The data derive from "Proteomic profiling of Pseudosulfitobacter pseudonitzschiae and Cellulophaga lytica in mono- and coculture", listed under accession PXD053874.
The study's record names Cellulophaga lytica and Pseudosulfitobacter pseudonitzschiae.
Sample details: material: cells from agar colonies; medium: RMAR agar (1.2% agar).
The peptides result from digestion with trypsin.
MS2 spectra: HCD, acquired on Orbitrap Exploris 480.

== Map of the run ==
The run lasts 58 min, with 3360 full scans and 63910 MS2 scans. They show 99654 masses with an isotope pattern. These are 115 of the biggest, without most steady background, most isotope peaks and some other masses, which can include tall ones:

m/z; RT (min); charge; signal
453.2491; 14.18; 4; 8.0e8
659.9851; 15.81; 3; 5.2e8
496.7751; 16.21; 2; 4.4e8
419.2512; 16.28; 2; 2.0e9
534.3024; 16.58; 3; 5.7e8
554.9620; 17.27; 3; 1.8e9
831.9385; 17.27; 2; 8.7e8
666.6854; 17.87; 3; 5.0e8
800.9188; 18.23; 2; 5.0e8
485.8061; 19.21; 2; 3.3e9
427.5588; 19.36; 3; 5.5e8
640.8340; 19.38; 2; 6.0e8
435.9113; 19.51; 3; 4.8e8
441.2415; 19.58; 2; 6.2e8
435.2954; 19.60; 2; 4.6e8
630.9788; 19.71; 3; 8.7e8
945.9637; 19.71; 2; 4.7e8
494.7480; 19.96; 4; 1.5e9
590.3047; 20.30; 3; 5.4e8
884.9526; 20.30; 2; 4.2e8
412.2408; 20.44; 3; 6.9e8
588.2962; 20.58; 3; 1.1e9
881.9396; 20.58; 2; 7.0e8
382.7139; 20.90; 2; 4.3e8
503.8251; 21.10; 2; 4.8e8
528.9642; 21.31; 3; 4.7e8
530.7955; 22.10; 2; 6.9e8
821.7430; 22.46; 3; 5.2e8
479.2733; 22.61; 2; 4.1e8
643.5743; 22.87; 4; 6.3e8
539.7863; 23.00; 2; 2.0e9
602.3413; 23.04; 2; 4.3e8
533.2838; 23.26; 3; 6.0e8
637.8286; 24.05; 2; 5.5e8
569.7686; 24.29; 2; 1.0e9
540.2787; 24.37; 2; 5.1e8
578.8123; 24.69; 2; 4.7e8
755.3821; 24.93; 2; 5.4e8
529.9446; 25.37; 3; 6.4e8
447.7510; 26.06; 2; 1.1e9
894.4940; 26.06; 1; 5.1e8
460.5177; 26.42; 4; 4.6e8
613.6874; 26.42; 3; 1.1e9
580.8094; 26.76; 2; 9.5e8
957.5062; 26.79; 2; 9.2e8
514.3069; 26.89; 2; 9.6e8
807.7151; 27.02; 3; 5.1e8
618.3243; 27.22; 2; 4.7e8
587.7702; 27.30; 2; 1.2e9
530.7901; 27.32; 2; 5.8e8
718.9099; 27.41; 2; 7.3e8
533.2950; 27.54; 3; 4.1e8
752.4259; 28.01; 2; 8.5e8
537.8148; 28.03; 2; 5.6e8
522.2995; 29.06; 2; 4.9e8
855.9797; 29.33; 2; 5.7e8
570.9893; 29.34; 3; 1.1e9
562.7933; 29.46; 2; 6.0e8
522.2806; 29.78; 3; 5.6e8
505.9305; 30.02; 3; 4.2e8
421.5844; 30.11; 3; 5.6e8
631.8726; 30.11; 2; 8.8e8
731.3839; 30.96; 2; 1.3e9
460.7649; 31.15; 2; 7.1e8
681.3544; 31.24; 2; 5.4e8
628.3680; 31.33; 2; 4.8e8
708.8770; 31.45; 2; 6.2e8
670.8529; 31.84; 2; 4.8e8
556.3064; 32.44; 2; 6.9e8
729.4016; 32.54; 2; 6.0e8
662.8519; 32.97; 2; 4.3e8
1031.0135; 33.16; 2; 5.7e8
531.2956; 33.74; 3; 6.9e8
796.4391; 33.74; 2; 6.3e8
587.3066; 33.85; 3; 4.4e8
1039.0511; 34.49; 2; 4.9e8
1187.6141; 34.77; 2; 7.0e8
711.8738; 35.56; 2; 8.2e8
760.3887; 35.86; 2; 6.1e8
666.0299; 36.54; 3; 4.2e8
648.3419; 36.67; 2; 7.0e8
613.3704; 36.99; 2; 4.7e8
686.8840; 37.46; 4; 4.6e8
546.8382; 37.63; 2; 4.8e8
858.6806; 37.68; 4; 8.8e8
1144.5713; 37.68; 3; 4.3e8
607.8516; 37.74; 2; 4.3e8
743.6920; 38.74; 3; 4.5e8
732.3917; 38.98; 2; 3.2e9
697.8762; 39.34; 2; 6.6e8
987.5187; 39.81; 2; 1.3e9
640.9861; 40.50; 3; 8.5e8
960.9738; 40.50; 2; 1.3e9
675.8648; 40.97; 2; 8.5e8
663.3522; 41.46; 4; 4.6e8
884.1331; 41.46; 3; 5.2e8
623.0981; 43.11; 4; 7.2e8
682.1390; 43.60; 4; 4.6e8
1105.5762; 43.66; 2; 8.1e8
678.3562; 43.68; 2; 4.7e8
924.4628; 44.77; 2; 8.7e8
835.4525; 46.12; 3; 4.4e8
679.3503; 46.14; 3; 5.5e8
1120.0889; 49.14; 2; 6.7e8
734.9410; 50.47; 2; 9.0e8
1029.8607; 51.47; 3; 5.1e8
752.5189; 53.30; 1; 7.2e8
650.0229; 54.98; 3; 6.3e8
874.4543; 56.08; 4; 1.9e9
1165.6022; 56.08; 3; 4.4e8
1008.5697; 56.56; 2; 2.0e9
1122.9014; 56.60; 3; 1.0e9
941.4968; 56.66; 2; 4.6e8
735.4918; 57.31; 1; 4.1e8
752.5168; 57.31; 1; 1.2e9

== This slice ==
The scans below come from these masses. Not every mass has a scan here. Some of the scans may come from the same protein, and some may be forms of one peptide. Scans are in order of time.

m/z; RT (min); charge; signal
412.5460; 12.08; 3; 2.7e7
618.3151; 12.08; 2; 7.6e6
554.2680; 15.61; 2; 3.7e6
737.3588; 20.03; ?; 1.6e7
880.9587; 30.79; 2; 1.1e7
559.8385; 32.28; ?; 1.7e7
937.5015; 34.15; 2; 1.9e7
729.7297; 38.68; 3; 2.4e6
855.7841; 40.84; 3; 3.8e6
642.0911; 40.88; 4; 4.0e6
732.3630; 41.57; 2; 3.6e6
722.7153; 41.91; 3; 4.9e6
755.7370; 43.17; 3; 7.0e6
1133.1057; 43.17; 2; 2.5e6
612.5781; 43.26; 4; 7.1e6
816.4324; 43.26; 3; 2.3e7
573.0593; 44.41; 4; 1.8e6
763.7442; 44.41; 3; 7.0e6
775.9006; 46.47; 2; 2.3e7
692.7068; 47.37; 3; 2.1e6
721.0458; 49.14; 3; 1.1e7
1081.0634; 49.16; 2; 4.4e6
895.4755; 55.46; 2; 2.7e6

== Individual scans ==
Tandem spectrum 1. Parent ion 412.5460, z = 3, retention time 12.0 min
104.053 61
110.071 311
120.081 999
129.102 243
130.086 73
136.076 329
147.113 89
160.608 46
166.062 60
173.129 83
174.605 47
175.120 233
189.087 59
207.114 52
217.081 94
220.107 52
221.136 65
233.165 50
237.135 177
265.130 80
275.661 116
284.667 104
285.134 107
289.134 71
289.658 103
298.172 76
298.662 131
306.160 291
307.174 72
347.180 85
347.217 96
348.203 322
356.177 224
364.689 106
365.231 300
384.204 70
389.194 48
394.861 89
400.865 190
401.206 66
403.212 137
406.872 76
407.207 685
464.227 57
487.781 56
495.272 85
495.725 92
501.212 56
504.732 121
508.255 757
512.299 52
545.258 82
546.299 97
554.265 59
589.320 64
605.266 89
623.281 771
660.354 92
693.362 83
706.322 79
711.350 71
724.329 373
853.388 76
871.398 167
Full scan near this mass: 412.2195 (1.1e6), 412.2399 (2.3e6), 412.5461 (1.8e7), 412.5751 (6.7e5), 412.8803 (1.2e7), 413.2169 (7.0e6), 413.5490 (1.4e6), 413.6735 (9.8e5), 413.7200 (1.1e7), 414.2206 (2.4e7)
Peak labels: 104.05 (imm(M)), 110.07 (imm(H)), 120.08 (imm(F)), 174.61 (b3-NH3++), 175.12 (y1), 189.09 (int(TD-CO)), 217.08 (int(TD)), 237.14 (int(VH)), 285.13 (int(HF)), 289.13 (y2-NH3), 298.17 (b5-H2O++), 298.66 (b5-NH3++), 306.16 (y2), 307.17 (b5++), 347.22 (b3-H2O), 348.20 (b3-NH3), 356.18 (b6-NH3++), 364.69 (b6++), 365.23 (b3), 384.20 (int(VHF)), 389.19 (y3-H2O), 406.87 (precursor-NH3+++), 407.21 (y3), 495.27 (b4-NH3), 495.73 (y8-H2O++), 501.21 (int(HFTD)), 504.73 (y8++), 508.26 (y4), 512.30 (b4), 545.26 (y9-H2O++), 554.27 (y9++), 605.27 (y5-H2O), 623.28 (y5), 706.32 (y6-H2O), 711.35 (b6-NH3), 724.33 (y6), 853.39 (y7-H2O), 871.40 (y7)
Proposed peptide: KVHFTDTTMR [very strong, 99%]
Protein: Pyruvate carboxylase (Celly_0558, F0RAK0)

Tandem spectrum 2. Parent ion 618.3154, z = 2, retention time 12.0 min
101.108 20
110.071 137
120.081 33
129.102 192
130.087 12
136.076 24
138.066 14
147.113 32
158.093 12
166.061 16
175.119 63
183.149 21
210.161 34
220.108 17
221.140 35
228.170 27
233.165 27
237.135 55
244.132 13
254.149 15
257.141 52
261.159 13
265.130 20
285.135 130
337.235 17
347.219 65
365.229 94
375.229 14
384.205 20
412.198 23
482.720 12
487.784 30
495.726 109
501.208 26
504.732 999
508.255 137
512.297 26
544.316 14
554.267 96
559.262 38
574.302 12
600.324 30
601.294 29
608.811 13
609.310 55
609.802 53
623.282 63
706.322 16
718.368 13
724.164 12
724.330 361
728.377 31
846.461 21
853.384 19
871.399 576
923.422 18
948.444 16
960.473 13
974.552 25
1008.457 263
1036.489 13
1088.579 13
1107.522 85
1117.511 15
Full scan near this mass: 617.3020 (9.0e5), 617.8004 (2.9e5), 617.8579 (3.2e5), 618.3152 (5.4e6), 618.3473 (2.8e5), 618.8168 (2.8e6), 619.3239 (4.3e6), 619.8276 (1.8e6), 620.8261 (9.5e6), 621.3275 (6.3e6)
The same neutral mass as scan 1, in a different charge state and at about the same time. Recurring here: that scan's b4, y1, y4, y5, y6, y7, y8++ and y9++.
Peak labels: 101.11 (a1), 110.07 (imm(H)), 120.08 (imm(F)), 158.09 (y1-NH3), 175.12 (y1), 210.16 (b2-H2O), 228.17 (b2), 237.14 (int(VH)), 257.14 (int(HF-CO)), 285.14 (int(HF)), 337.24 (a3), 347.22 (b3-H2O), 365.23 (b3), 384.21 (int(VHF)), 495.73 (y8-H2O++), 501.21 (int(HFTD)), 504.73 (y8++), 508.26 (y4), 512.30 (b4), 554.27 (y9++), 609.31 (precursor-H2O++), 609.80 (precursor-NH3++), 623.28 (y5), 706.32 (y6-H2O), 724.33 (y6), 728.38 (b6), 853.38 (y7-H2O), 871.40 (y7), 1008.46 (y8), 1107.52 (y9)
Proposed peptide: KVHFTDTTMR [very strong, 99%]
Protein: Pyruvate carboxylase (Celly_0558, F0RAK0)

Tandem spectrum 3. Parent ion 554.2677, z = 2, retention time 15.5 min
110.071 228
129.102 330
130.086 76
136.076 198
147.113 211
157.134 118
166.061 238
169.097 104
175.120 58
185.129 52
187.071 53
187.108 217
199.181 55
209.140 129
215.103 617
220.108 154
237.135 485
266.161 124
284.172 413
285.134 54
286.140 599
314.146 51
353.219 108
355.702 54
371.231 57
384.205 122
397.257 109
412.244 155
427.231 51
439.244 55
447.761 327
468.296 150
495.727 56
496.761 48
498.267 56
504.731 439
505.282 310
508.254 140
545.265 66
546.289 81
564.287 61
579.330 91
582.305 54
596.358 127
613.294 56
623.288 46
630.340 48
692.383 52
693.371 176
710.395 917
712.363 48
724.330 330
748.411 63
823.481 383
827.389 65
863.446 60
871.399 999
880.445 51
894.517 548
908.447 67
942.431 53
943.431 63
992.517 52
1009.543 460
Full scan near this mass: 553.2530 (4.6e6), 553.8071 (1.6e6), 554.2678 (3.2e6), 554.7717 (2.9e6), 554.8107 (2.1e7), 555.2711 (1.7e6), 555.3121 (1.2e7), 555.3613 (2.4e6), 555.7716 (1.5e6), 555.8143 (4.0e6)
Relative to scan 1, the neutral mass is about 128.10 Da lighter. Recurring here: scan 1's y1, y4, y5, y6, y7 and y8++. Moved by the same mass: that scan's b3 to 237.14 (b2 here), b4 to 384.21 (b3 here).
Peak labels: 110.07 (imm(H)), 175.12 (y1), 209.14 (a2), 237.14 (b2), 384.21 (b3), 495.73 (y8-H2O++), 504.73 (y8++), 508.25 (y4), 545.27 (precursor-H2O++), 623.29 (y5), 724.33 (y6), 871.40 (y7)
Proposed peptide: VHFTDTTMR [very strong, 99%]
Protein: Pyruvate carboxylase (Celly_0558, F0RAK0)
Probable co-eluting peptide: VDALNQAIHK, charge 2, m/z 554.81; its peaks: 147.11 (y1), 215.10 (b2), 284.17 (y2), 286.14 (b3), 397.26 (y3), 468.30 (y4), 710.40 (y6), 712.36 (b7), 823.48 (y7), 894.52 (y8), 1009.54 (y9)

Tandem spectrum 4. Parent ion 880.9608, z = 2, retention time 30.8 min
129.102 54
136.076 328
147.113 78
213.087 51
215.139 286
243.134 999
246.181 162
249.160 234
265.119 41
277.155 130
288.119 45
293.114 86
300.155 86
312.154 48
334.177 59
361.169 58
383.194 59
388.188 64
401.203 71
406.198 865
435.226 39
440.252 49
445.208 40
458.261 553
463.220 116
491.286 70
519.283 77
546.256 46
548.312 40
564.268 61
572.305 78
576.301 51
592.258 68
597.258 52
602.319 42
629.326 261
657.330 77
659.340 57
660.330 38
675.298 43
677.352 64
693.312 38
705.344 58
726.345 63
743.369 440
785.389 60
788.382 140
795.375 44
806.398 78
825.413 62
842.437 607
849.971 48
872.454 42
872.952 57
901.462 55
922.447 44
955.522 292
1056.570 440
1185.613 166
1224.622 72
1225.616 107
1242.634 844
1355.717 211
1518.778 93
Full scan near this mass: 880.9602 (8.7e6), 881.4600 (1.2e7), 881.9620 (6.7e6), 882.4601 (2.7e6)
Peak labels: 129.10 (y1-H2O), 136.08 (imm(Y)), 147.11 (y1), 213.09 (int(PD)), 215.14 (a2), 243.13 (b2), 246.18 (y2), 249.16 (int(YL-CO)), 265.12 (int(EY-CO)), 277.16 (int(YL)), 288.12 (int(GET)), 293.11 (int(EY)), 300.16 (int(LGE)), 312.15 (int(PDV)), 334.18 (int(YLG)), 388.19 (b3-H2O), 401.20 (int(LGET)), 406.20 (b3), 440.25 (y4-H2O), 458.26 (y4), 463.22 (int(EYLG)), 491.29 (a4), 519.28 (b4), 548.31 (a5), 572.31 (y5), 576.30 (b5), 629.33 (y6), 677.35 (a6), 705.34 (b6), 726.35 (y7-NH3), 743.37 (y7), 788.38 (b7-H2O), 806.40 (b7), 825.41 (y8-NH3), 842.44 (y8), 901.46 (b8-H2O), 955.52 (y9), 1056.57 (y10), 1185.61 (y11), 1224.62 (y12-H2O), 1225.62 (y12-NH3), 1242.63 (y12), 1355.72 (y13), 1518.78 (y14)
Proposed peptide: IEYLGETIVNGNPDVK [very strong, 99%]
Protein: Pyruvate carboxylase (Celly_0558, F0RAK0)

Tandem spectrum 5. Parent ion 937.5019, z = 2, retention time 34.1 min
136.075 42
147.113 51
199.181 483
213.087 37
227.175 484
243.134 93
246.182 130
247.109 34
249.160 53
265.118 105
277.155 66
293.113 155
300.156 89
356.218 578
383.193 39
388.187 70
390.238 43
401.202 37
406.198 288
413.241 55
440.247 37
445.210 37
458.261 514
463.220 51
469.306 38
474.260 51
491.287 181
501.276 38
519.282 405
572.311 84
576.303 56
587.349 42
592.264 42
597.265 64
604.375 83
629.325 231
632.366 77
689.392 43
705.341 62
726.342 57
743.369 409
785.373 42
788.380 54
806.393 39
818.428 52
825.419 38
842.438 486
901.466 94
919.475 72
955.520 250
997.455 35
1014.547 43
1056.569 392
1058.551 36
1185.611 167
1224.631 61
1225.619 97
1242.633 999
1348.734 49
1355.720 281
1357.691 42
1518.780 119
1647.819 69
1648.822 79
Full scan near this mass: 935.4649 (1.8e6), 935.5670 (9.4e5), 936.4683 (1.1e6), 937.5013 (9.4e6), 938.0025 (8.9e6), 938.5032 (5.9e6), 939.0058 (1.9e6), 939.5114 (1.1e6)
Compared with scan 4, this peptide measures about 113.08 Da heavier. Shared peaks include scan 4's y7, y8, y9, y10, y11, y12, y13 and y14. Moved by the same mass: that scan's b2 to 356.22 (b3 here), b3 to 519.28 (b4 here), b4 to 632.37 (b5 here), b5 to 689.39 (b6 here), b6 to 818.43 (b7 here).
Peak labels: 136.08 (imm(Y)), 147.11 (y1), 199.18 (a2), 213.09 (int(PD)), 227.18 (b2), 243.13 (int(IE)), 246.18 (y2), 249.16 (int(YL-CO)), 265.12 (int(EY-CO)), 277.16 (int(YL)), 293.11 (int(EY)), 300.16 (int(LGE)), 356.22 (b3), 388.19 (int(IEY-H2O)), 401.20 (int(LGET)), 406.20 (int(IEY)), 440.25 (y4-H2O), 458.26 (y4), 463.22 (int(EYLG)), 491.29 (a4), 501.28 (b4-H2O), 519.28 (b4), 604.38 (a5), 629.33 (y6), 632.37 (b5), 689.39 (b6), 726.34 (y7-NH3), 743.37 (y7), 818.43 (b7), 825.42 (y8-NH3), 842.44 (y8), 901.47 (b8-H2O), 919.48 (b8), 955.52 (y9), 1014.55 (b9-H2O), 1056.57 (y10), 1185.61 (y11), 1224.63 (y12-H2O), 1242.63 (y12), 1355.72 (y13), 1518.78 (y14), 1647.82 (y15), 1648.82 (y15 isotope)
Proposed peptide: LIEYLGETIVNGNPDVK [very strong, 99%]
Protein: Pyruvate carboxylase (Celly_0558, F0RAK0)

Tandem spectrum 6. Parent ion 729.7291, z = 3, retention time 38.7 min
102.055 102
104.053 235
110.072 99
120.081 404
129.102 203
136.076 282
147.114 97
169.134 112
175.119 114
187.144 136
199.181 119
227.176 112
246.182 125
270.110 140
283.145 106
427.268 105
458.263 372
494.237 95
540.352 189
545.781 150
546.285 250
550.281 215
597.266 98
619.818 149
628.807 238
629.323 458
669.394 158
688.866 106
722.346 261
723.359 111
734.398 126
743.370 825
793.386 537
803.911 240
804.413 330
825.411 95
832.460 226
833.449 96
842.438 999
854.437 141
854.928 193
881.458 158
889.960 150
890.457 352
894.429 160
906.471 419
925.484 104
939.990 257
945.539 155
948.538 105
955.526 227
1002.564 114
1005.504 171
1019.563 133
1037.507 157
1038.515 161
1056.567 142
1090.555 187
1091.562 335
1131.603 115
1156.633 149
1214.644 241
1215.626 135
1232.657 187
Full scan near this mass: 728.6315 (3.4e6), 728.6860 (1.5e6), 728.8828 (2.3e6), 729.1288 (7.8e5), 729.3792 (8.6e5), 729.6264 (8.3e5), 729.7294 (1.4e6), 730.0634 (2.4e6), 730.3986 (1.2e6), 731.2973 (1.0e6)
Compared with scan 5, the neutral mass is about 313.18 Da heavier. Recurring here: scan 5's y1, y2, y4, y6, y7, y8, y9 and y10. Shifted by that mass: scan 5's b2 to 540.35 (b5 here), b3 to 669.39 (b6 here), b4 to 832.46 (b7 here), b5 to 945.54 (b8 here), b6 to 1002.56 (b9 here).
Peak labels: 102.06 (imm(E)), 129.10 (y1-H2O), 136.08 (imm(Y)), 147.11 (y1), 246.18 (y2), 427.27 (b4), 458.26 (y4), 540.35 (b5), 629.32 (y6), 669.39 (b6), 743.37 (y7), 825.41 (y8-NH3), 832.46 (b7), 842.44 (y8), 945.54 (b8), 955.53 (y9), 1002.56 (b9), 1056.57 (y10), 1131.60 (b10), 1214.64 (b11-H2O), 1215.63 (b11-NH3), 1232.66 (b11)
Proposed peptide: ANKLIEYLGETIVNGNPDVK [very strong, 99%]
Protein: Pyruvate carboxylase (Celly_0558, F0RAK0)

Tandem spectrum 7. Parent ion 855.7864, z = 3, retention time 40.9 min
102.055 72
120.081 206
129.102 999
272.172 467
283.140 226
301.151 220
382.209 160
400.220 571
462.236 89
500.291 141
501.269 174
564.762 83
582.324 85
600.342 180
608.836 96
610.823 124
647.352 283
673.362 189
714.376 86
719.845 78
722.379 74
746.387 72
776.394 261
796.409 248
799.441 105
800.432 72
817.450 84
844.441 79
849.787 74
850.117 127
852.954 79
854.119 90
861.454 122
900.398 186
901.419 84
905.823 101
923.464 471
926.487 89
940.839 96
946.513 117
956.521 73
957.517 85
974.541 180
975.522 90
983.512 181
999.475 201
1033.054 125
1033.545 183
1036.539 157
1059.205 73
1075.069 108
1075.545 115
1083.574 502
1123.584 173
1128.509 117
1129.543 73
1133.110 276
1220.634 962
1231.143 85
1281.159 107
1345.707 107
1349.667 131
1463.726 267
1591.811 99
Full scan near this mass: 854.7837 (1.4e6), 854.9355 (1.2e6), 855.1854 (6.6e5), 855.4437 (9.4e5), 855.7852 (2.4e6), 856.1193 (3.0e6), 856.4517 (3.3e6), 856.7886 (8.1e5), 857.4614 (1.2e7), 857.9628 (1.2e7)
Peak labels: 102.06 (imm(E)), 120.08 (imm(F)), 272.17 (y2), 283.14 (b3-H2O), 301.15 (b3), 382.21 (b4-H2O), 400.22 (b4), 462.24 (y7++), 500.29 (y4), 501.27 (b5), 582.32 (b6-H2O), 600.34 (b6), 608.84 (b11++), 610.82 (y10++), 647.35 (y5), 673.36 (b12++), 714.38 (b7), 776.39 (y6), 796.41 (y13++), 844.44 (y14-NH3++), 849.79 (precursor-H2O+++), 850.12 (precursor-NH3+++), 852.95 (y14++), 861.45 (b8), 923.46 (y7), 926.49 (y15++), 956.52 (b9-H2O), 957.52 (b9-NH3), 974.54 (b9), 983.51 (y16++), 1033.05 (y17++), 1033.55 (b18++), 1036.54 (y8), 1075.07 (y18-NH3++), 1083.57 (y18++), 1123.58 (y9), 1133.11 (y19++), 1220.63 (y10), 1345.71 (b12), 1349.67 (y11), 1463.73 (y12), 1591.81 (y13)
Proposed peptide: DGKVTVNFIKNEPSLFEFVEPR [very strong, 99%]
Protein: Pyruvate carboxylase (Celly_0558, F0RAK0)

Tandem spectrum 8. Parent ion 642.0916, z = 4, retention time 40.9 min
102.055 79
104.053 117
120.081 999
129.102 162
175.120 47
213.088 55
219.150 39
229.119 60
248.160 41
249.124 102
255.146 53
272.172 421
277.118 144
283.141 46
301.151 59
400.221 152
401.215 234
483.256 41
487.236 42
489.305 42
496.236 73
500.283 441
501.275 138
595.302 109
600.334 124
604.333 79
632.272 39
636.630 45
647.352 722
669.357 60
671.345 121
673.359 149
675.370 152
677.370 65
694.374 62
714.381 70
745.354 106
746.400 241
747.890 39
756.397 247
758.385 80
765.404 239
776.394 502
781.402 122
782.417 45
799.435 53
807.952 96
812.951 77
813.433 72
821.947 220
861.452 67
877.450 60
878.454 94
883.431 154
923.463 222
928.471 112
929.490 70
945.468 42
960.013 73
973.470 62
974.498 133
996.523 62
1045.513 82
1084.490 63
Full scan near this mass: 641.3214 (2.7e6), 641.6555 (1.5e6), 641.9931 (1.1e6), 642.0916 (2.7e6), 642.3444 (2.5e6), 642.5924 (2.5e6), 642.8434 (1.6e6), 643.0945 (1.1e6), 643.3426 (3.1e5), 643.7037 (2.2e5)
The same neutral mass as scan 7, at another charge and at about the same time. Shared peaks include that scan's b7, b8, b12++, y2, y4, y5, y6 and y7.
Peak labels: 102.06 (imm(E)), 120.08 (imm(F)), 175.12 (y1), 229.12 (int(VE)), 249.12 (int(FE-CO)), 255.15 (y2-NH3), 272.17 (y2), 277.12 (int(FE)), 283.14 (b3-H2O), 301.15 (b3), 400.22 (b4), 401.22 (y3), 483.26 (b5-H2O), 500.28 (y4), 501.28 (b5), 600.33 (b6), 647.35 (y5), 673.36 (b12++), 714.38 (b7), 756.40 (b14-H2O++), 758.39 (y6-H2O), 765.40 (b14++), 776.39 (y6), 812.95 (b15-H2O++), 813.43 (b15-NH3++), 821.95 (b15++), 861.45 (b8), 923.46 (y7), 960.01 (b17++), 974.50 (y16-H2O++)
Proposed peptide: DGKVTVNFIKNEPSLFEFVEPR [very strong, 99%]
Protein: Pyruvate carboxylase (Celly_0558, F0RAK0)

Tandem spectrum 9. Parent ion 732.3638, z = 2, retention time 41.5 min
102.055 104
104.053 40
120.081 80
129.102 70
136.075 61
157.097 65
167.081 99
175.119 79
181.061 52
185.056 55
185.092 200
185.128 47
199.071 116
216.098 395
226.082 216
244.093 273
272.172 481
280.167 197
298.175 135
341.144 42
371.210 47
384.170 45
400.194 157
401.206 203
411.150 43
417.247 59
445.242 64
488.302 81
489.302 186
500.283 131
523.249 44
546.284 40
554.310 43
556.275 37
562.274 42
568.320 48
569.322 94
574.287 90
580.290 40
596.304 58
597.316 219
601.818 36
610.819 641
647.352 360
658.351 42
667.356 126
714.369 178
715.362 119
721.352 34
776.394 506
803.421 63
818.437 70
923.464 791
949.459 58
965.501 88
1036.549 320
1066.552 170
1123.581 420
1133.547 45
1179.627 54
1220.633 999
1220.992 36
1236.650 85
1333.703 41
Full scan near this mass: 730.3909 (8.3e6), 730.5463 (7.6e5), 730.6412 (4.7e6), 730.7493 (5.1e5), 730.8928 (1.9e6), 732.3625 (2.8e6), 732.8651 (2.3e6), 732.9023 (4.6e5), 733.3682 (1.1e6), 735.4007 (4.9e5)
Compared with scan 8, the neutral mass is about 1101.62 Da lighter. Recurring here: scan 8's y1, y2, y4, y5, y6 and y7.
Peak labels: 102.06 (imm(E)), 120.08 (imm(F)), 157.10 (int(PS-CO)), 167.08 (int(PS-H2O)), 175.12 (y1), 185.09 (int(PS)), 216.10 (a2), 226.08 (b2-H2O), 244.09 (b2), 272.17 (y2), 280.17 (int(PSL-H2O)), 298.18 (int(PSL)), 341.14 (b3), 411.15 (b4-NH3), 445.24 (int(PSLF)), 500.28 (y4), 523.25 (b5-H2O), 574.29 (int(PSLFE)), 601.82 (y10-H2O++), 610.82 (y10++), 647.35 (y5), 721.35 (int(PSLFEF)), 776.39 (y6), 923.46 (y7), 1036.55 (y8), 1123.58 (y9), 1220.63 (y10)
Proposed peptide: NEPSLFEFVEPR [very strong, 99%]
Protein: Pyruvate carboxylase (Celly_0558, F0RAK0)

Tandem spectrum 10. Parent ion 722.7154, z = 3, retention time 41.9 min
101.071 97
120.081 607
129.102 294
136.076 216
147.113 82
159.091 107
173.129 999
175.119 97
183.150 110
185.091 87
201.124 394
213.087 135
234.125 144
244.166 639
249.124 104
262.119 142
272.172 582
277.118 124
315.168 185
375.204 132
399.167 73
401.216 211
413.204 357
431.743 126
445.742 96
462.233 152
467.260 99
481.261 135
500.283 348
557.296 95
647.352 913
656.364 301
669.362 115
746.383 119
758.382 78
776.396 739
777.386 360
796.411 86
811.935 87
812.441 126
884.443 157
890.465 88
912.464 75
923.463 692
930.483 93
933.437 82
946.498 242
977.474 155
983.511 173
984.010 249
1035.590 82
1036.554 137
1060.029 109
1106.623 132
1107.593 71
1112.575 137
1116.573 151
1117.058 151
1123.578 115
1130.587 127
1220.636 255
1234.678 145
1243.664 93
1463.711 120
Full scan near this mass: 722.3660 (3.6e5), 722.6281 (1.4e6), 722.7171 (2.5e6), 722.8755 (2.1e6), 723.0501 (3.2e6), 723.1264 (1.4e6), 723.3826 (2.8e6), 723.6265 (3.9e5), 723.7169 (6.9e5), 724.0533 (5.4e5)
Compared with scan 8, the neutral mass is about 399.21 Da lighter. Recurring here: that scan's y1, y2, y3, y4, y5, y6 and y7. Shifted by that mass: that scan's b6 to 201.12 (b2 here), b7 to 315.17 (b3 here), b8 to 462.23 (b4 here).
Peak labels: 120.08 (imm(F)), 173.13 (a2), 175.12 (y1), 185.09 (int(PS)), 201.12 (b2), 234.13 (int(NF-CO)), 249.12 (int(FE-CO)), 262.12 (int(NF)), 272.17 (y2), 277.12 (int(FE)), 315.17 (b3), 375.20 (int(NFI)), 401.22 (y3), 462.23 (b4), 500.28 (y4), 647.35 (y5), 758.38 (y6-H2O), 776.40 (y6), 796.41 (y13++), 923.46 (y7), 946.50 (b8), 983.51 (y16++), 984.01 (y16++ isotope), 1036.55 (y8), 1112.58 (b10-H2O), 1123.58 (y9), 1130.59 (b10), 1220.64 (y10), 1243.66 (b11), 1463.71 (y12)
Proposed peptide: TVNFIKNEPSLFEFVEPR [very strong, 99%]
Protein: Pyruvate carboxylase (Celly_0558, F0RAK0)

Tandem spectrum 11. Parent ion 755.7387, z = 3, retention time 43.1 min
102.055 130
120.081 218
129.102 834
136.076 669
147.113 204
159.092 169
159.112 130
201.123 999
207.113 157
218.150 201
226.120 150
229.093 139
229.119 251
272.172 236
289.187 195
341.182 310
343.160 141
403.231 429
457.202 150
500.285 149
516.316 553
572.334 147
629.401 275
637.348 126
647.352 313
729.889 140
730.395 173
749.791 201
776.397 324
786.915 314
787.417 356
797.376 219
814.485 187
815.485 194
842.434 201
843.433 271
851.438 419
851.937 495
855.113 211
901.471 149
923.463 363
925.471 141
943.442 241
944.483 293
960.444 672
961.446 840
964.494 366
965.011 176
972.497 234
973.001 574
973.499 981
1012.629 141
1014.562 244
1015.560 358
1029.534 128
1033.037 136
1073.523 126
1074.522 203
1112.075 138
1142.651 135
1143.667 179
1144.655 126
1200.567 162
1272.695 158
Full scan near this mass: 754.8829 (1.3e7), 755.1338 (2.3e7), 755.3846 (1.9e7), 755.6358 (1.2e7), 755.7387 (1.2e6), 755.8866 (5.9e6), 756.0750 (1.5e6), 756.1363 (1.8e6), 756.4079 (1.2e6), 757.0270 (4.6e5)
Against scan 10, this peptide measures about 99.07 Da heavier. The peaks in common include that scan's y2, y4, y5, y6 and y7. Shifted by that mass, divided by the ion's charge: that scan's y16++ to 1033.04 (y17++ here).
Peak labels: 102.06 (imm(E)), 120.08 (imm(F)), 201.12 (b2), 272.17 (y2), 500.29 (y4), 647.35 (y5), 776.40 (y6), 923.46 (y7), 1033.04 (y17++)
Proposed peptide: VTVNFIKNEPSLFEFVEPR [strong, 90%]
Protein: Pyruvate carboxylase (Celly_0558, F0RAK0)
Probable co-eluting peptide: DLNNPDKYIGSVENWEKAENAIINAAK, charge 4, m/z 754.88; its peaks: 147.11 (y1), 218.15 (y2), 229.12 (b2), 289.19 (y3), 343.16 (b3), 403.23 (y4), 457.20 (b4), 516.32 (y5), 629.40 (y6), 797.38 (b7), 960.44 (b8), 1014.56 (y10), 1073.52 (b9), 1142.65 (y11)

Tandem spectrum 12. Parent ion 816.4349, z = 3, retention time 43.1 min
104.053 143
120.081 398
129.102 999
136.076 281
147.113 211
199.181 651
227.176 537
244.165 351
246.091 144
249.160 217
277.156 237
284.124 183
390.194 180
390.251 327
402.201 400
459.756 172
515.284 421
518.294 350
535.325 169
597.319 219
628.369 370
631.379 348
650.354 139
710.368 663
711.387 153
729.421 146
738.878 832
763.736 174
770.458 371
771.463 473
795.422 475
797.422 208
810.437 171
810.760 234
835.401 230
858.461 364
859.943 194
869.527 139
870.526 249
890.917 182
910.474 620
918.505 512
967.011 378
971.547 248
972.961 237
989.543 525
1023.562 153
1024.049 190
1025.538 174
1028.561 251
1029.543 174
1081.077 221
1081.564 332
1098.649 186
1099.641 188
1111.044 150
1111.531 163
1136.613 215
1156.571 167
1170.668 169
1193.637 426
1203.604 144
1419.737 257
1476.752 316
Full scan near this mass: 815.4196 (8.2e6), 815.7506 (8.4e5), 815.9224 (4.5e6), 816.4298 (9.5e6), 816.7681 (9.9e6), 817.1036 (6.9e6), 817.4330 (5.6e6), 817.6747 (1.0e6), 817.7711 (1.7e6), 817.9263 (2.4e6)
Peak labels: 120.08 (imm(F)), 129.10 (y1-H2O), 147.11 (y1), 284.12 (int(GPE)), 390.19 (y3), 402.20 (b4), 459.76 (y7++), 515.28 (b5), 518.29 (y4), 597.32 (y10++), 628.37 (b6), 631.38 (y5), 710.37 (y12++), 729.42 (b7), 738.88 (y13++), 795.42 (y14++), 810.44 (precursor-H2O+++), 810.76 (precursor-NH3+++), 858.46 (b8), 859.94 (y15++), 910.47 (y16++), 918.51 (y7), 967.01 (y17++), 971.55 (b9), 989.54 (y8), 1023.56 (y18++), 1028.56 (b10), 1029.54 (b19++), 1081.08 (y19++), 1136.61 (y9), 1193.64 (y10), 1419.74 (y12), 1476.75 (y13)
Proposed peptide: GTKDLLTELGPEGFATWLKNEK [very strong, 99%]
Protein: Pyruvate carboxylase (Celly_0558, F0RAK0)
Probable co-eluting peptide: IIYLFQSGGPSQMDLFDYKPK, charge 3, m/z 816.42; its peaks: 227.18 (b2), 244.17 (y2), 535.33 (y4), 650.35 (y5), 797.42 (y6), 1025.54 (y8), 1156.57 (y9)

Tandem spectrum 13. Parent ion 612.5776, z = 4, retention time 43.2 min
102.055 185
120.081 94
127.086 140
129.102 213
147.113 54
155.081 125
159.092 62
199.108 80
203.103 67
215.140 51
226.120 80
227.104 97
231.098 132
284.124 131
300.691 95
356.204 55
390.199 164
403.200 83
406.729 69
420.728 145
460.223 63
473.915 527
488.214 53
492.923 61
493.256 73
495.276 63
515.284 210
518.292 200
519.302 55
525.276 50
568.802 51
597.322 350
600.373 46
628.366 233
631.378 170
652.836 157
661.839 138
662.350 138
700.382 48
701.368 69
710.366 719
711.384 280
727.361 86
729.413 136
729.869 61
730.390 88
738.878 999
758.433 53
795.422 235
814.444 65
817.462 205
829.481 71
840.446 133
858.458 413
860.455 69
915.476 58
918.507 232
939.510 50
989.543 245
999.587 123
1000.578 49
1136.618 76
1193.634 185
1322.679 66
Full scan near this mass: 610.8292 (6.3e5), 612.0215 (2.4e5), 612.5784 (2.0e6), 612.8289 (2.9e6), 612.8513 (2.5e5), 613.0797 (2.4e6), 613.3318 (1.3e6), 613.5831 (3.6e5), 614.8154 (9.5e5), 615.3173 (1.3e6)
Same neutral mass as scan 12, at another charge and at about the same time. The peaks in common include that scan's y7, y8, y9, y10, y10++, y12++, y13++ and y14++.
Peak labels: 102.06 (imm(E)), 120.08 (imm(F)), 127.09 (int(GP-CO)), 129.10 (y1-H2O), 147.11 (y1), 155.08 (int(GP)), 159.09 (imm(W)), 199.11 (int(PE-CO)), 203.10 (int(TE-CO)), 215.14 (int(LT)), 227.10 (int(PE)), 231.10 (int(TE)), 284.12 (int(GPE)), 356.20 (b7-H2O++), 390.20 (y3), 420.73 (b8-H2O++), 473.92 (y12+++), 492.92 (y13+++), 493.26 (y13+++ isotope), 495.28 (y8++), 515.28 (b5), 518.29 (y4), 568.80 (y9++), 597.32 (y10++), 600.37 (a6), 628.37 (b6), 631.38 (y5), 652.84 (y11-H2O++), 661.84 (y11++), 701.37 (y12-H2O++), 710.37 (y12++), 729.41 (b7), 738.88 (y13++), 795.42 (y14++), 817.46 (y6), 840.45 (b8-H2O), 858.46 (b8), 918.51 (y7), 989.54 (y8), 1136.62 (y9), 1193.63 (y10), 1322.68 (y11)
Proposed peptide: GTKDLLTELGPEGFATWLKNEK [very strong, 99%]
Protein: Pyruvate carboxylase (Celly_0558, F0RAK0)

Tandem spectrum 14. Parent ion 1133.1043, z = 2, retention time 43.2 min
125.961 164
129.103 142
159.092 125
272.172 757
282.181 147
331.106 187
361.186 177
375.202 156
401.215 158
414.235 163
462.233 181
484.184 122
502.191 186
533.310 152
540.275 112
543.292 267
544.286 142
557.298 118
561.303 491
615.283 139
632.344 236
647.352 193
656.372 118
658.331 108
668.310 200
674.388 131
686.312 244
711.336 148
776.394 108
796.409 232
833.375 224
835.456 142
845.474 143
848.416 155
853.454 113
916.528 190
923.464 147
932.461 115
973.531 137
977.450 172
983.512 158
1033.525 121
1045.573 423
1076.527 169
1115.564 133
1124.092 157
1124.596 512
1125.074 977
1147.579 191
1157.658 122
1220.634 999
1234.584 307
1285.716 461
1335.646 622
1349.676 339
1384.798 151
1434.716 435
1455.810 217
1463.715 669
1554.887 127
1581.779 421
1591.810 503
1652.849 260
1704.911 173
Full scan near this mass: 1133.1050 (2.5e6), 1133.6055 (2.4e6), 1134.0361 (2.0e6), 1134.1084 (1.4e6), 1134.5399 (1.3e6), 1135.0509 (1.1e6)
Same neutral mass as scan 11, at another charge and at about the same time. Recurring here: scan 11's y2, y5, y6 and y7.
Peak labels: 272.17 (y2), 282.18 (b3-H2O), 361.19 (int(VNF)), 375.20 (int(NFI)), 401.22 (y3), 414.24 (b4), 462.23 (int(TVNF)), 533.31 (a5), 543.29 (b5-H2O), 561.30 (b5), 647.35 (y5), 656.37 (b6-H2O), 674.39 (b6), 776.39 (y6), 796.41 (y13++), 916.53 (b8), 923.46 (y7), 983.51 (y16++), 1045.57 (b9), 1124.09 (precursor-H2O++), 1124.60 (precursor-NH3++), 1220.63 (y10), 1349.68 (y11), 1463.72 (y12), 1591.81 (y13), 1704.91 (y14)
Proposed peptide: VTVNFIKNEPSLFEFVEPR [very strong, 99%]
Protein: Pyruvate carboxylase (Celly_0558, F0RAK0)
Probable co-eluting peptide: EGWELAFVTSAVESEAGKGDGK, charge 2, m/z 1134.05; its peaks: 502.19 (b4), 686.31 (b6), 848.42 (y9), 977.45 (y10), 1076.53 (y11), 1335.65 (y14), 1434.72 (y15), 1581.78 (y16)

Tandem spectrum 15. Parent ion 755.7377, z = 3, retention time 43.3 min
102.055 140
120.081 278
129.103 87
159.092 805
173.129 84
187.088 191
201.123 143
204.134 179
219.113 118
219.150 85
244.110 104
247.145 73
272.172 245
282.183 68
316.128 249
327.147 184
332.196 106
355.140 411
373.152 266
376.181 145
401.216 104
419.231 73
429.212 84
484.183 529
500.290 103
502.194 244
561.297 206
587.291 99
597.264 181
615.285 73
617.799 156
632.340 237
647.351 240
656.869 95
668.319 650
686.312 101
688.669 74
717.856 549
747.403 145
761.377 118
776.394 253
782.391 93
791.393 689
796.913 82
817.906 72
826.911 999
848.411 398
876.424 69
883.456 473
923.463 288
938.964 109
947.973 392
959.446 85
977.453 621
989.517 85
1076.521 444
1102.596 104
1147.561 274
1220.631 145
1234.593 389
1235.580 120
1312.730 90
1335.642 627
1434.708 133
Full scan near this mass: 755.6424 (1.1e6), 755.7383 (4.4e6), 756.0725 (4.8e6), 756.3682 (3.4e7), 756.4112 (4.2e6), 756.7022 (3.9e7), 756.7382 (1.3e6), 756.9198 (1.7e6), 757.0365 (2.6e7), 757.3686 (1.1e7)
Same neutral mass as scan 14, in a different charge state and at about the same time. The peaks in common include scan 14's b5, y2, y3, y5, y6, y7 and y10.
Peak labels: 102.06 (imm(E)), 120.08 (imm(F)), 173.13 (a2), 201.12 (b2), 272.17 (y2), 282.18 (b3-H2O), 401.22 (y3), 561.30 (b5), 647.35 (y5), 776.39 (y6), 883.46 (b15++), 923.46 (y7), 1220.63 (y10)
Proposed peptide: VTVNFIKNEPSLFEFVEPR [very strong, 99%]
Protein: Pyruvate carboxylase (Celly_0558, F0RAK0)
Probable co-eluting peptide: EGWELAFVTSAVESEAGKGDGK, charge 3, m/z 756.37; its peaks: 204.13 (y2), 373.15 (b3), 376.18 (y4), 502.19 (b4), 632.34 (y7), 686.31 (b6), 761.38 (y8), 848.41 (y9), 977.45 (y10), 1076.52 (y11), 1147.56 (y12), 1234.59 (y13), 1335.64 (y14), 1434.71 (y15)

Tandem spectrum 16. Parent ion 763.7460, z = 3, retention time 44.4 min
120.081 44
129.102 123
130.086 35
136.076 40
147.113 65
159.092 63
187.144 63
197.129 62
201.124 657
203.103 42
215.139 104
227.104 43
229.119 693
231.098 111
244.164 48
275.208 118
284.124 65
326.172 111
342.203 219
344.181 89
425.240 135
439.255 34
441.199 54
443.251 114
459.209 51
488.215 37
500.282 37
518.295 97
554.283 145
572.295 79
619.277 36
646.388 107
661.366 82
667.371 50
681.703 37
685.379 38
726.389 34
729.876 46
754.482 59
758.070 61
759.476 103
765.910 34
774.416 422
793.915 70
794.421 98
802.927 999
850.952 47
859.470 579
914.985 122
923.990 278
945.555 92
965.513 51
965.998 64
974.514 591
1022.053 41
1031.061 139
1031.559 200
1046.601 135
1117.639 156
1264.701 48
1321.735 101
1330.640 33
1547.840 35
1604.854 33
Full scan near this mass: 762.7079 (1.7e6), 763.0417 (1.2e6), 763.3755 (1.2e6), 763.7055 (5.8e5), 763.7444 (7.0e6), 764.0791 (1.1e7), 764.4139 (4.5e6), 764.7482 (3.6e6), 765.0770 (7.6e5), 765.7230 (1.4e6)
Peak labels: 120.08 (imm(F)), 129.10 (y1-H2O), 130.09 (y1-NH3), 147.11 (y1), 159.09 (imm(W)), 187.14 (int(LT-CO)), 197.13 (int(LT-H2O)), 201.12 (a2), 203.10 (int(TE-CO)), 215.14 (int(LT)), 227.10 (int(PE)), 229.12 (b2), 231.10 (int(TE)), 275.21 (y2), 284.12 (int(GPE)), 326.17 (int(LTE-H2O)), 342.20 (b3), 344.18 (int(LTE)), 425.24 (b4-H2O), 443.25 (b4), 500.28 (y4-H2O), 518.30 (y4), 554.28 (b5-H2O), 572.30 (b5), 646.39 (y5), 661.37 (y11++), 667.37 (b6-H2O), 685.38 (b6), 758.07 (precursor-NH3+++), 759.48 (y6), 765.91 (y13-NH3++), 774.42 (y13++), 793.92 (y14-H2O++), 794.42 (y14-NH3++), 802.93 (y14++), 850.95 (y15-NH3++), 859.47 (y15++), 914.99 (y16-H2O++), 923.99 (y16++), 945.56 (y7), 965.51 (y17-H2O++), 966.00 (y17-NH3++), 974.51 (y17++), 1022.05 (y18-H2O++), 1031.06 (y18++), 1031.56 (y18++ isotope), 1046.60 (y8), 1117.64 (y9), 1264.70 (y10), 1321.74 (y11), 1604.85 (y14)
Proposed peptide: DLLTELGPEGFATWLKNEKK [very strong, 99%]
Protein: Pyruvate carboxylase (Celly_0558, F0RAK0)

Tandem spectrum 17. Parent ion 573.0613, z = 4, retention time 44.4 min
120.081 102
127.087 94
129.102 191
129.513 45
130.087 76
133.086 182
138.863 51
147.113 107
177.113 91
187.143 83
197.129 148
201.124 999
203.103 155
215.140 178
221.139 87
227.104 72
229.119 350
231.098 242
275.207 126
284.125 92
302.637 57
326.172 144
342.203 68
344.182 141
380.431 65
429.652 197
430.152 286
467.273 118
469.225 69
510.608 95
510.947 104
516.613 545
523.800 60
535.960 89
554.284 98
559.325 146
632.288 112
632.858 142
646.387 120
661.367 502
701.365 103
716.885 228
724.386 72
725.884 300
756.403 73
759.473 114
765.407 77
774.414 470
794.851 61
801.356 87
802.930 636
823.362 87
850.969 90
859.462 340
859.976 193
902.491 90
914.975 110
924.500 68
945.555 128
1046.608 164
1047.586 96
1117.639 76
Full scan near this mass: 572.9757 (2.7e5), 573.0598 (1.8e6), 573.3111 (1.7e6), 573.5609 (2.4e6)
Same neutral mass as scan 16, at another charge and at about the same time. Shared peaks include scan 16's y6, y7, y8, y9, y11++, y13++, y14++ and y15++.
Peak labels: 120.08 (imm(F)), 129.10 (y1-H2O), 130.09 (y1-NH3), 147.11 (y1), 187.14 (int(LT-CO)), 197.13 (int(LT-H2O)), 201.12 (a2), 203.10 (int(TE-CO)), 215.14 (int(LT)), 227.10 (int(PE)), 229.12 (b2), 231.10 (int(TE)), 275.21 (y2), 284.13 (int(GPE)), 326.17 (int(LTE-H2O)), 342.20 (b3), 344.18 (int(LTE)), 516.61 (y13+++), 523.80 (y8++), 554.28 (b5-H2O), 559.33 (y9++), 632.86 (y10++), 646.39 (y5), 661.37 (y11++), 716.89 (y12-H2O++), 724.39 (b7-H2O), 725.88 (y12++), 759.47 (y6), 765.41 (y13-H2O++), 774.41 (y13++), 802.93 (y14++), 850.97 (y15-NH3++), 859.46 (y15++), 914.98 (y16-H2O++), 945.56 (y7), 1046.61 (y8), 1117.64 (y9)
Proposed peptide: DLLTELGPEGFATWLKNEKK [very strong, 99%]
Protein: Pyruvate carboxylase (Celly_0558, F0RAK0)

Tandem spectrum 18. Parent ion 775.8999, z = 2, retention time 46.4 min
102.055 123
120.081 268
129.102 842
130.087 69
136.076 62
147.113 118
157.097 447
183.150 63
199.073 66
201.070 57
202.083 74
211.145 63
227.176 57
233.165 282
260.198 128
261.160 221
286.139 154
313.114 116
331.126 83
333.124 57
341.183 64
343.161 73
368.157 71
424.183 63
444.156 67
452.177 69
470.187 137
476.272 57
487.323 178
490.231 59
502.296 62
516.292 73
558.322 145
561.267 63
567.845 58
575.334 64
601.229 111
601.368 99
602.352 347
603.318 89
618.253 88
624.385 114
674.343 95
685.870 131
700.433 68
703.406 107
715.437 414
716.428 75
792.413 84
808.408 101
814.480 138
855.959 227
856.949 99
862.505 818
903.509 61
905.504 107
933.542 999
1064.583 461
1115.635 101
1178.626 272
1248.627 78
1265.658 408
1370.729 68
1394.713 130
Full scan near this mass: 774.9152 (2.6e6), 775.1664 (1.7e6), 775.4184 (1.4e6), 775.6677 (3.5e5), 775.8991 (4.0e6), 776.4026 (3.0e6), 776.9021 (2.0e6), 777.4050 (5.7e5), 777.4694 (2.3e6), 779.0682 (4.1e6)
Peak labels: 102.06 (imm(E)), 120.08 (imm(F)), 129.10 (a2), 130.09 (y1-NH3), 147.11 (y1), 157.10 (b2), 202.08 (int(SN)), 227.18 (int(IL)), 233.17 (int(FL-CO)), 260.20 (y2), 261.16 (int(FL)), 286.14 (b3), 313.11 (int(ESN-H2O)), 331.13 (int(ESN)), 333.12 (int(SNM)), 343.16 (int(LDN)), 470.19 (b5-NH3), 487.32 (y4), 490.23 (int(FLDN)), 601.23 (b6-NH3), 602.35 (y5), 618.25 (b6), 715.44 (y6), 862.51 (y7), 933.54 (y8), 1064.58 (y9), 1178.63 (y10), 1248.63 (y11-NH3), 1265.66 (y11), 1394.71 (y12)
Proposed peptide: GVESNMAFLDNILK [very strong, 99%]
Protein: Pyruvate carboxylase (Celly_0558, F0RAK0)

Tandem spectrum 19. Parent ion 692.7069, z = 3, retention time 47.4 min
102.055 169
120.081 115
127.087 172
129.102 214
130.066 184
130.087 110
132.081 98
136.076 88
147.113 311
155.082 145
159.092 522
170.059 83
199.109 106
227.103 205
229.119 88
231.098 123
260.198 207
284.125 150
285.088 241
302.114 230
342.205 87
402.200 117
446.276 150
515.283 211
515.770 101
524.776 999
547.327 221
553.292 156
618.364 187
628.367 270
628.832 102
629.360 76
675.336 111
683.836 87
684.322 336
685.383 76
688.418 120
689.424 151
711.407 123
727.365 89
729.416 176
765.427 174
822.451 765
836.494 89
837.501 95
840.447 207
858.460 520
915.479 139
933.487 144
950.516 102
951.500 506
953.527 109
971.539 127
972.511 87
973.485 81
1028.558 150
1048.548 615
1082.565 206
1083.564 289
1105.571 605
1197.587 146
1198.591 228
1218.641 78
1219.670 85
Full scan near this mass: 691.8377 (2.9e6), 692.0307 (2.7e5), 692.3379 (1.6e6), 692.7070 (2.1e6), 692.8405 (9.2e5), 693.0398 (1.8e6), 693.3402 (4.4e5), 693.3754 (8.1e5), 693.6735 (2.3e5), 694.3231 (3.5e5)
Relative to scan 13, the neutral mass is about 371.18 Da lighter. Recurring here: scan 13's b5, b6, b7, b8 and y1. Moved by the same mass: scan 13's y5 to 260.20 (y2 here), y6 to 446.28 (y3 here), y7 to 547.33 (y4 here), y8 to 618.36 (y5 here), y9 to 765.43 (y6 here).
Peak labels: 102.06 (imm(E)), 120.08 (imm(F)), 127.09 (int(GP-CO)), 129.10 (y1-H2O), 130.09 (y1-NH3), 147.11 (y1), 155.08 (int(GP)), 159.09 (imm(W)), 199.11 (int(PE-CO)), 227.10 (int(PE)), 229.12 (int(DL)), 231.10 (int(TE)), 260.20 (y2), 284.13 (int(GPE)), 342.21 (int(DLL)), 402.20 (b4), 446.28 (y3), 515.28 (b5), 515.77 (y9-H2O++), 524.78 (y9++), 547.33 (y4), 553.29 (y10++), 618.36 (y5), 628.37 (b6), 711.41 (b7-H2O), 729.42 (b7), 765.43 (y6), 822.45 (y7), 840.45 (b8-H2O), 858.46 (b8), 933.49 (y8-H2O), 950.52 (y17-H2O++), 951.50 (y8), 953.53 (b9-H2O), 971.54 (b9), 1028.56 (b10), 1048.55 (y9), 1105.57 (y10), 1218.64 (y11)
Proposed peptide: GTKDLLTELGPEGFATWLK [very strong, 99%]
Protein: Pyruvate carboxylase (Celly_0558, F0RAK0)

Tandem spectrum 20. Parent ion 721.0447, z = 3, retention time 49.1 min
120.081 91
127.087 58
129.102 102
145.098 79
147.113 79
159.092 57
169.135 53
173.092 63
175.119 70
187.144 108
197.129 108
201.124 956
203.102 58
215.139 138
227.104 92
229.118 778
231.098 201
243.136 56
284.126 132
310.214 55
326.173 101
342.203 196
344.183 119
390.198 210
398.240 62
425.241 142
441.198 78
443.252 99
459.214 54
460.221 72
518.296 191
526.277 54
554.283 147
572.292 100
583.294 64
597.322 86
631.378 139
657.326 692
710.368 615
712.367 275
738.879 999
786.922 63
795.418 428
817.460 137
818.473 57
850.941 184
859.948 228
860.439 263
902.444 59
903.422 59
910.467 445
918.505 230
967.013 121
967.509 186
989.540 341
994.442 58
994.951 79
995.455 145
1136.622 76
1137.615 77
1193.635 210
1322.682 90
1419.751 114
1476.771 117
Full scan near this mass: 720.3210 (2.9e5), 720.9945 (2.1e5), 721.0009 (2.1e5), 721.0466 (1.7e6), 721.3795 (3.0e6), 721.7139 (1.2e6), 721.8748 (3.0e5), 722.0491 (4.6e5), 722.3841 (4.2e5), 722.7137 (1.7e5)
Compared with scan 17, this peptide measures about 128.10 Da lighter. Shared peaks include scan 17's b2, b3 and y1. Shifted by that mass: scan 17's y5 to 518.30 (y4 here), y6 to 631.38 (y5 here), y7 to 817.46 (y6 here), y8 to 918.51 (y7 here), y9 to 989.54 (y8 here).
Peak labels: 120.08 (imm(F)), 129.10 (y1-H2O), 145.10 (int(AT-CO)), 147.11 (y1), 159.09 (imm(W)), 173.09 (int(AT)), 187.14 (int(LT-CO)), 197.13 (int(LT-H2O)), 201.12 (a2), 203.10 (int(TE-CO)), 215.14 (int(LT)), 227.10 (int(PE)), 229.12 (b2), 231.10 (int(TE)), 243.14 (int(EL)), 284.13 (int(GPE)), 326.17 (int(LTE-H2O)), 342.20 (b3), 344.18 (int(LTE)), 390.20 (y3), 425.24 (b4-H2O), 443.25 (b4), 518.30 (y4), 554.28 (b5-H2O), 572.29 (b5), 597.32 (y10++), 631.38 (y5), 710.37 (y12++), 738.88 (y13++), 786.92 (y14-NH3++), 795.42 (y14++), 817.46 (y6), 850.94 (y15-H2O++), 859.95 (y15++), 910.47 (y16++), 918.51 (y7), 967.01 (y17++), 967.51 (y17++ isotope), 989.54 (y8), 1136.62 (y9), 1193.64 (y10), 1322.68 (y11), 1419.75 (y12), 1476.77 (y13)
Proposed peptide: DLLTELGPEGFATWLKNEK [very strong, 99%]
Protein: Pyruvate carboxylase (Celly_0558, F0RAK0)

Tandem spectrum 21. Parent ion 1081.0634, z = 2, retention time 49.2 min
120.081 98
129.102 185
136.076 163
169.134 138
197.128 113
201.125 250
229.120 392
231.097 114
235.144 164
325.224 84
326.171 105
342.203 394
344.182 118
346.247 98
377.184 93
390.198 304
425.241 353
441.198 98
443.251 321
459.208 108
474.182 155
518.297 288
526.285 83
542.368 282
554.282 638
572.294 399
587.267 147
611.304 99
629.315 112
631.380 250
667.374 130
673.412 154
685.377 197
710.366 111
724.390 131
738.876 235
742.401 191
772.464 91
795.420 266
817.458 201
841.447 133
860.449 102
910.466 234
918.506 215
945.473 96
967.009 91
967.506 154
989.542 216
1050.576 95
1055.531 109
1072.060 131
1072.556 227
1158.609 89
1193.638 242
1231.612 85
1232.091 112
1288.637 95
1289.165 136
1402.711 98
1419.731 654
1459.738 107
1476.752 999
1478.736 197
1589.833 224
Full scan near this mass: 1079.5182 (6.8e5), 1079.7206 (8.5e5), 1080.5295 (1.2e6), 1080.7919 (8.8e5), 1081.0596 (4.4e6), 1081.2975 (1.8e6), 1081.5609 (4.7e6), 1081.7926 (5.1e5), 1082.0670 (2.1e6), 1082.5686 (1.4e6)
Same neutral mass as scan 20, in a different charge state and at about the same time. Recurring here: that scan's y10, y12, y12++, y13, y13++, y14++, y16++ and y17++.
Peak labels: 120.08 (imm(F)), 129.10 (y1-H2O), 201.13 (a2), 229.12 (b2), 231.10 (int(TE)), 326.17 (int(LTE-H2O)), 342.20 (b3), 344.18 (int(LTE)), 377.18 (int(GFAT)), 390.20 (y3), 425.24 (b4-H2O), 443.25 (b4), 518.30 (y4), 554.28 (b5-H2O), 572.29 (b5), 631.38 (y5), 667.37 (b6-H2O), 685.38 (b6), 710.37 (y12++), 724.39 (b7-H2O), 738.88 (y13++), 742.40 (b7), 795.42 (y14++), 817.46 (y6), 910.47 (y16++), 918.51 (y7), 967.01 (y17++), 967.51 (y17++ isotope), 989.54 (y8), 1072.06 (precursor-H2O++), 1072.56 (precursor-NH3++), 1193.64 (y10), 1402.71 (y12-NH3), 1419.73 (y12), 1459.74 (y13-NH3), 1476.75 (y13), 1589.83 (y14)
Proposed peptide: DLLTELGPEGFATWLKNEK [very strong, 99%]
Protein: Pyruvate carboxylase (Celly_0558, F0RAK0)

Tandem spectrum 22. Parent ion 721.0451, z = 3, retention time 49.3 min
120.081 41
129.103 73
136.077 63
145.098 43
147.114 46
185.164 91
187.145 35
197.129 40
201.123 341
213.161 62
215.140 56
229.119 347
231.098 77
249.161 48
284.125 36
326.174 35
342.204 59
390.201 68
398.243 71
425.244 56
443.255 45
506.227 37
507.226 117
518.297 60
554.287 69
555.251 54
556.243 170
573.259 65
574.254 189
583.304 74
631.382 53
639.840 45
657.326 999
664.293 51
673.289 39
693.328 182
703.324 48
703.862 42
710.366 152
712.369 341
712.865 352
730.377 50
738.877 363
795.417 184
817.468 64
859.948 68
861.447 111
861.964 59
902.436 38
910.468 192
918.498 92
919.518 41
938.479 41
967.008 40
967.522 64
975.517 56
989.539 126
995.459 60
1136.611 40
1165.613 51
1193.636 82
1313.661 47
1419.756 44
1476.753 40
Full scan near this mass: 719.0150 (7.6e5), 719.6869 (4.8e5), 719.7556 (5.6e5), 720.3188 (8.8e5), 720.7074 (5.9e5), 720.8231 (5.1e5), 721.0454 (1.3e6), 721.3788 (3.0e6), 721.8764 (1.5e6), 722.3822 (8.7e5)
The same precursor as scan 20 and at about the same time. Recurring here: scan 20's y10, y12++, y13, y13++, y14++, y15++, y16++ and y17++.
Peak labels: 120.08 (imm(F)), 129.10 (y1-H2O), 147.11 (y1), 201.12 (a2), 229.12 (b2), 284.13 (int(GPE)), 342.20 (b3), 390.20 (y3), 425.24 (b4-H2O), 443.26 (b4), 518.30 (y4), 554.29 (b5-H2O), 631.38 (y5), 710.37 (y12++), 730.38 (y13-NH3++), 738.88 (y13++), 795.42 (y14++), 817.47 (y6), 859.95 (y15++), 910.47 (y16++), 918.50 (y7), 967.01 (y17++), 989.54 (y8), 1136.61 (y9), 1193.64 (y10), 1476.75 (y13)
Proposed peptide: DLLTELGPEGFATWLKNEK [very strong, 99%]
Protein: Pyruvate carboxylase (Celly_0558, F0RAK0)

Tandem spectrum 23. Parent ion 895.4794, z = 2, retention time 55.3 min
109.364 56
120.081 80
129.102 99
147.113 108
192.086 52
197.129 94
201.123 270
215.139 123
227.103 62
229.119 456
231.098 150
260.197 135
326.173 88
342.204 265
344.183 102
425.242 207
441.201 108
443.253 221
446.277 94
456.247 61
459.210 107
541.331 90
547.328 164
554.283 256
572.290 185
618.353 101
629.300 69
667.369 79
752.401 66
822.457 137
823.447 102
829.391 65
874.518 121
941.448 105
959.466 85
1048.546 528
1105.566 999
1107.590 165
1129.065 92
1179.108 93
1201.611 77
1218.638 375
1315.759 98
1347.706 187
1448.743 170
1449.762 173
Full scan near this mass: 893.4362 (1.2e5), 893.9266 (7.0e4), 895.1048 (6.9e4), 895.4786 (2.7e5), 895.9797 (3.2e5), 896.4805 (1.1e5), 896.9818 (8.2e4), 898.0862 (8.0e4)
Compared with scan 19, this peptide measures about 286.15 Da lighter. Shared peaks include that scan's y2, y3, y4, y5, y7, y9, y10 and y11. Shifted by that mass: that scan's b6 to 342.20 (b3 here), b7 to 443.25 (b4 here).
Peak labels: 120.08 (imm(F)), 129.10 (y1-H2O), 147.11 (y1), 197.13 (int(LT-H2O)), 201.12 (a2), 215.14 (int(LT)), 227.10 (int(PE)), 229.12 (b2), 231.10 (int(TE)), 260.20 (y2), 326.17 (int(LTE-H2O)), 342.20 (b3), 344.18 (int(LTE)), 425.24 (b4-H2O), 443.25 (b4), 446.28 (y3), 547.33 (y4), 554.28 (b5-H2O), 572.29 (b5), 618.35 (y5), 667.37 (b6-H2O), 822.46 (y7), 1048.55 (y9), 1105.57 (y10), 1201.61 (y11-NH3), 1218.64 (y11), 1347.71 (y12), 1448.74 (y13)
Proposed peptide: DLLTELGPEGFATWLK [strong, 90%]
Protein: Pyruvate carboxylase (Celly_0558, F0RAK0)

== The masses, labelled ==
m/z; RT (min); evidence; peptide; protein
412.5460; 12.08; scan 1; KVHFTDTTMR; Pyruvate carboxylase (F0RAK0)
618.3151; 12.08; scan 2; KVHFTDTTMR; Pyruvate carboxylase (F0RAK0)
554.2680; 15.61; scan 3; VHFTDTTMR; Pyruvate carboxylase (F0RAK0)
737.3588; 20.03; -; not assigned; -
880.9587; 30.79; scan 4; IEYLGETIVNGNPDVK; Pyruvate carboxylase (F0RAK0)
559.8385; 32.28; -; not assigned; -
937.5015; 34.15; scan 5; LIEYLGETIVNGNPDVK; Pyruvate carboxylase (F0RAK0)
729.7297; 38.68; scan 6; ANKLIEYLGETIVNGNPDVK; Pyruvate carboxylase (F0RAK0)
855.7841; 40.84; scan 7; DGKVTVNFIKNEPSLFEFVEPR; Pyruvate carboxylase (F0RAK0)
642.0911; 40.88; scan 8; DGKVTVNFIKNEPSLFEFVEPR; Pyruvate carboxylase (F0RAK0)
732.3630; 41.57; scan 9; NEPSLFEFVEPR; Pyruvate carboxylase (F0RAK0)
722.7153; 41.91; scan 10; TVNFIKNEPSLFEFVEPR; Pyruvate carboxylase (F0RAK0)
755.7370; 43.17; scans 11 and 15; VTVNFIKNEPSLFEFVEPR; Pyruvate carboxylase (F0RAK0)
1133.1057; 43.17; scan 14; VTVNFIKNEPSLFEFVEPR; Pyruvate carboxylase (F0RAK0)
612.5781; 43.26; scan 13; GTKDLLTELGPEGFATWLKNEK; Pyruvate carboxylase (F0RAK0)
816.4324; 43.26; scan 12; GTKDLLTELGPEGFATWLKNEK; Pyruvate carboxylase (F0RAK0)
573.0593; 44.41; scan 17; DLLTELGPEGFATWLKNEKK; Pyruvate carboxylase (F0RAK0)
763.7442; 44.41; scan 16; DLLTELGPEGFATWLKNEKK; Pyruvate carboxylase (F0RAK0)
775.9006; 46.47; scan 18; GVESNMAFLDNILK; Pyruvate carboxylase (F0RAK0)
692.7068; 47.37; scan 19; GTKDLLTELGPEGFATWLK; Pyruvate carboxylase (F0RAK0)
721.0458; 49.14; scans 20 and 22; DLLTELGPEGFATWLKNEK; Pyruvate carboxylase (F0RAK0)
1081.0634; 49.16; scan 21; DLLTELGPEGFATWLKNEK; Pyruvate carboxylase (F0RAK0)
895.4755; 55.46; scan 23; DLLTELGPEGFATWLK; Pyruvate carboxylase (F0RAK0)

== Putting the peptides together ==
- Scans 1, 2, 3, 4, 5, 6, 7, 8, 9, 10, 11, 12, 13, 14, 15, 16, 17, 18, 19, 20, 21, 22 and 23: 15 peptides of Pyruvate carboxylase (Celly_0558, F0RAK0). These scans cover residues 423-436, 442-463, 466-485 and 510-541 of its 1150 residues.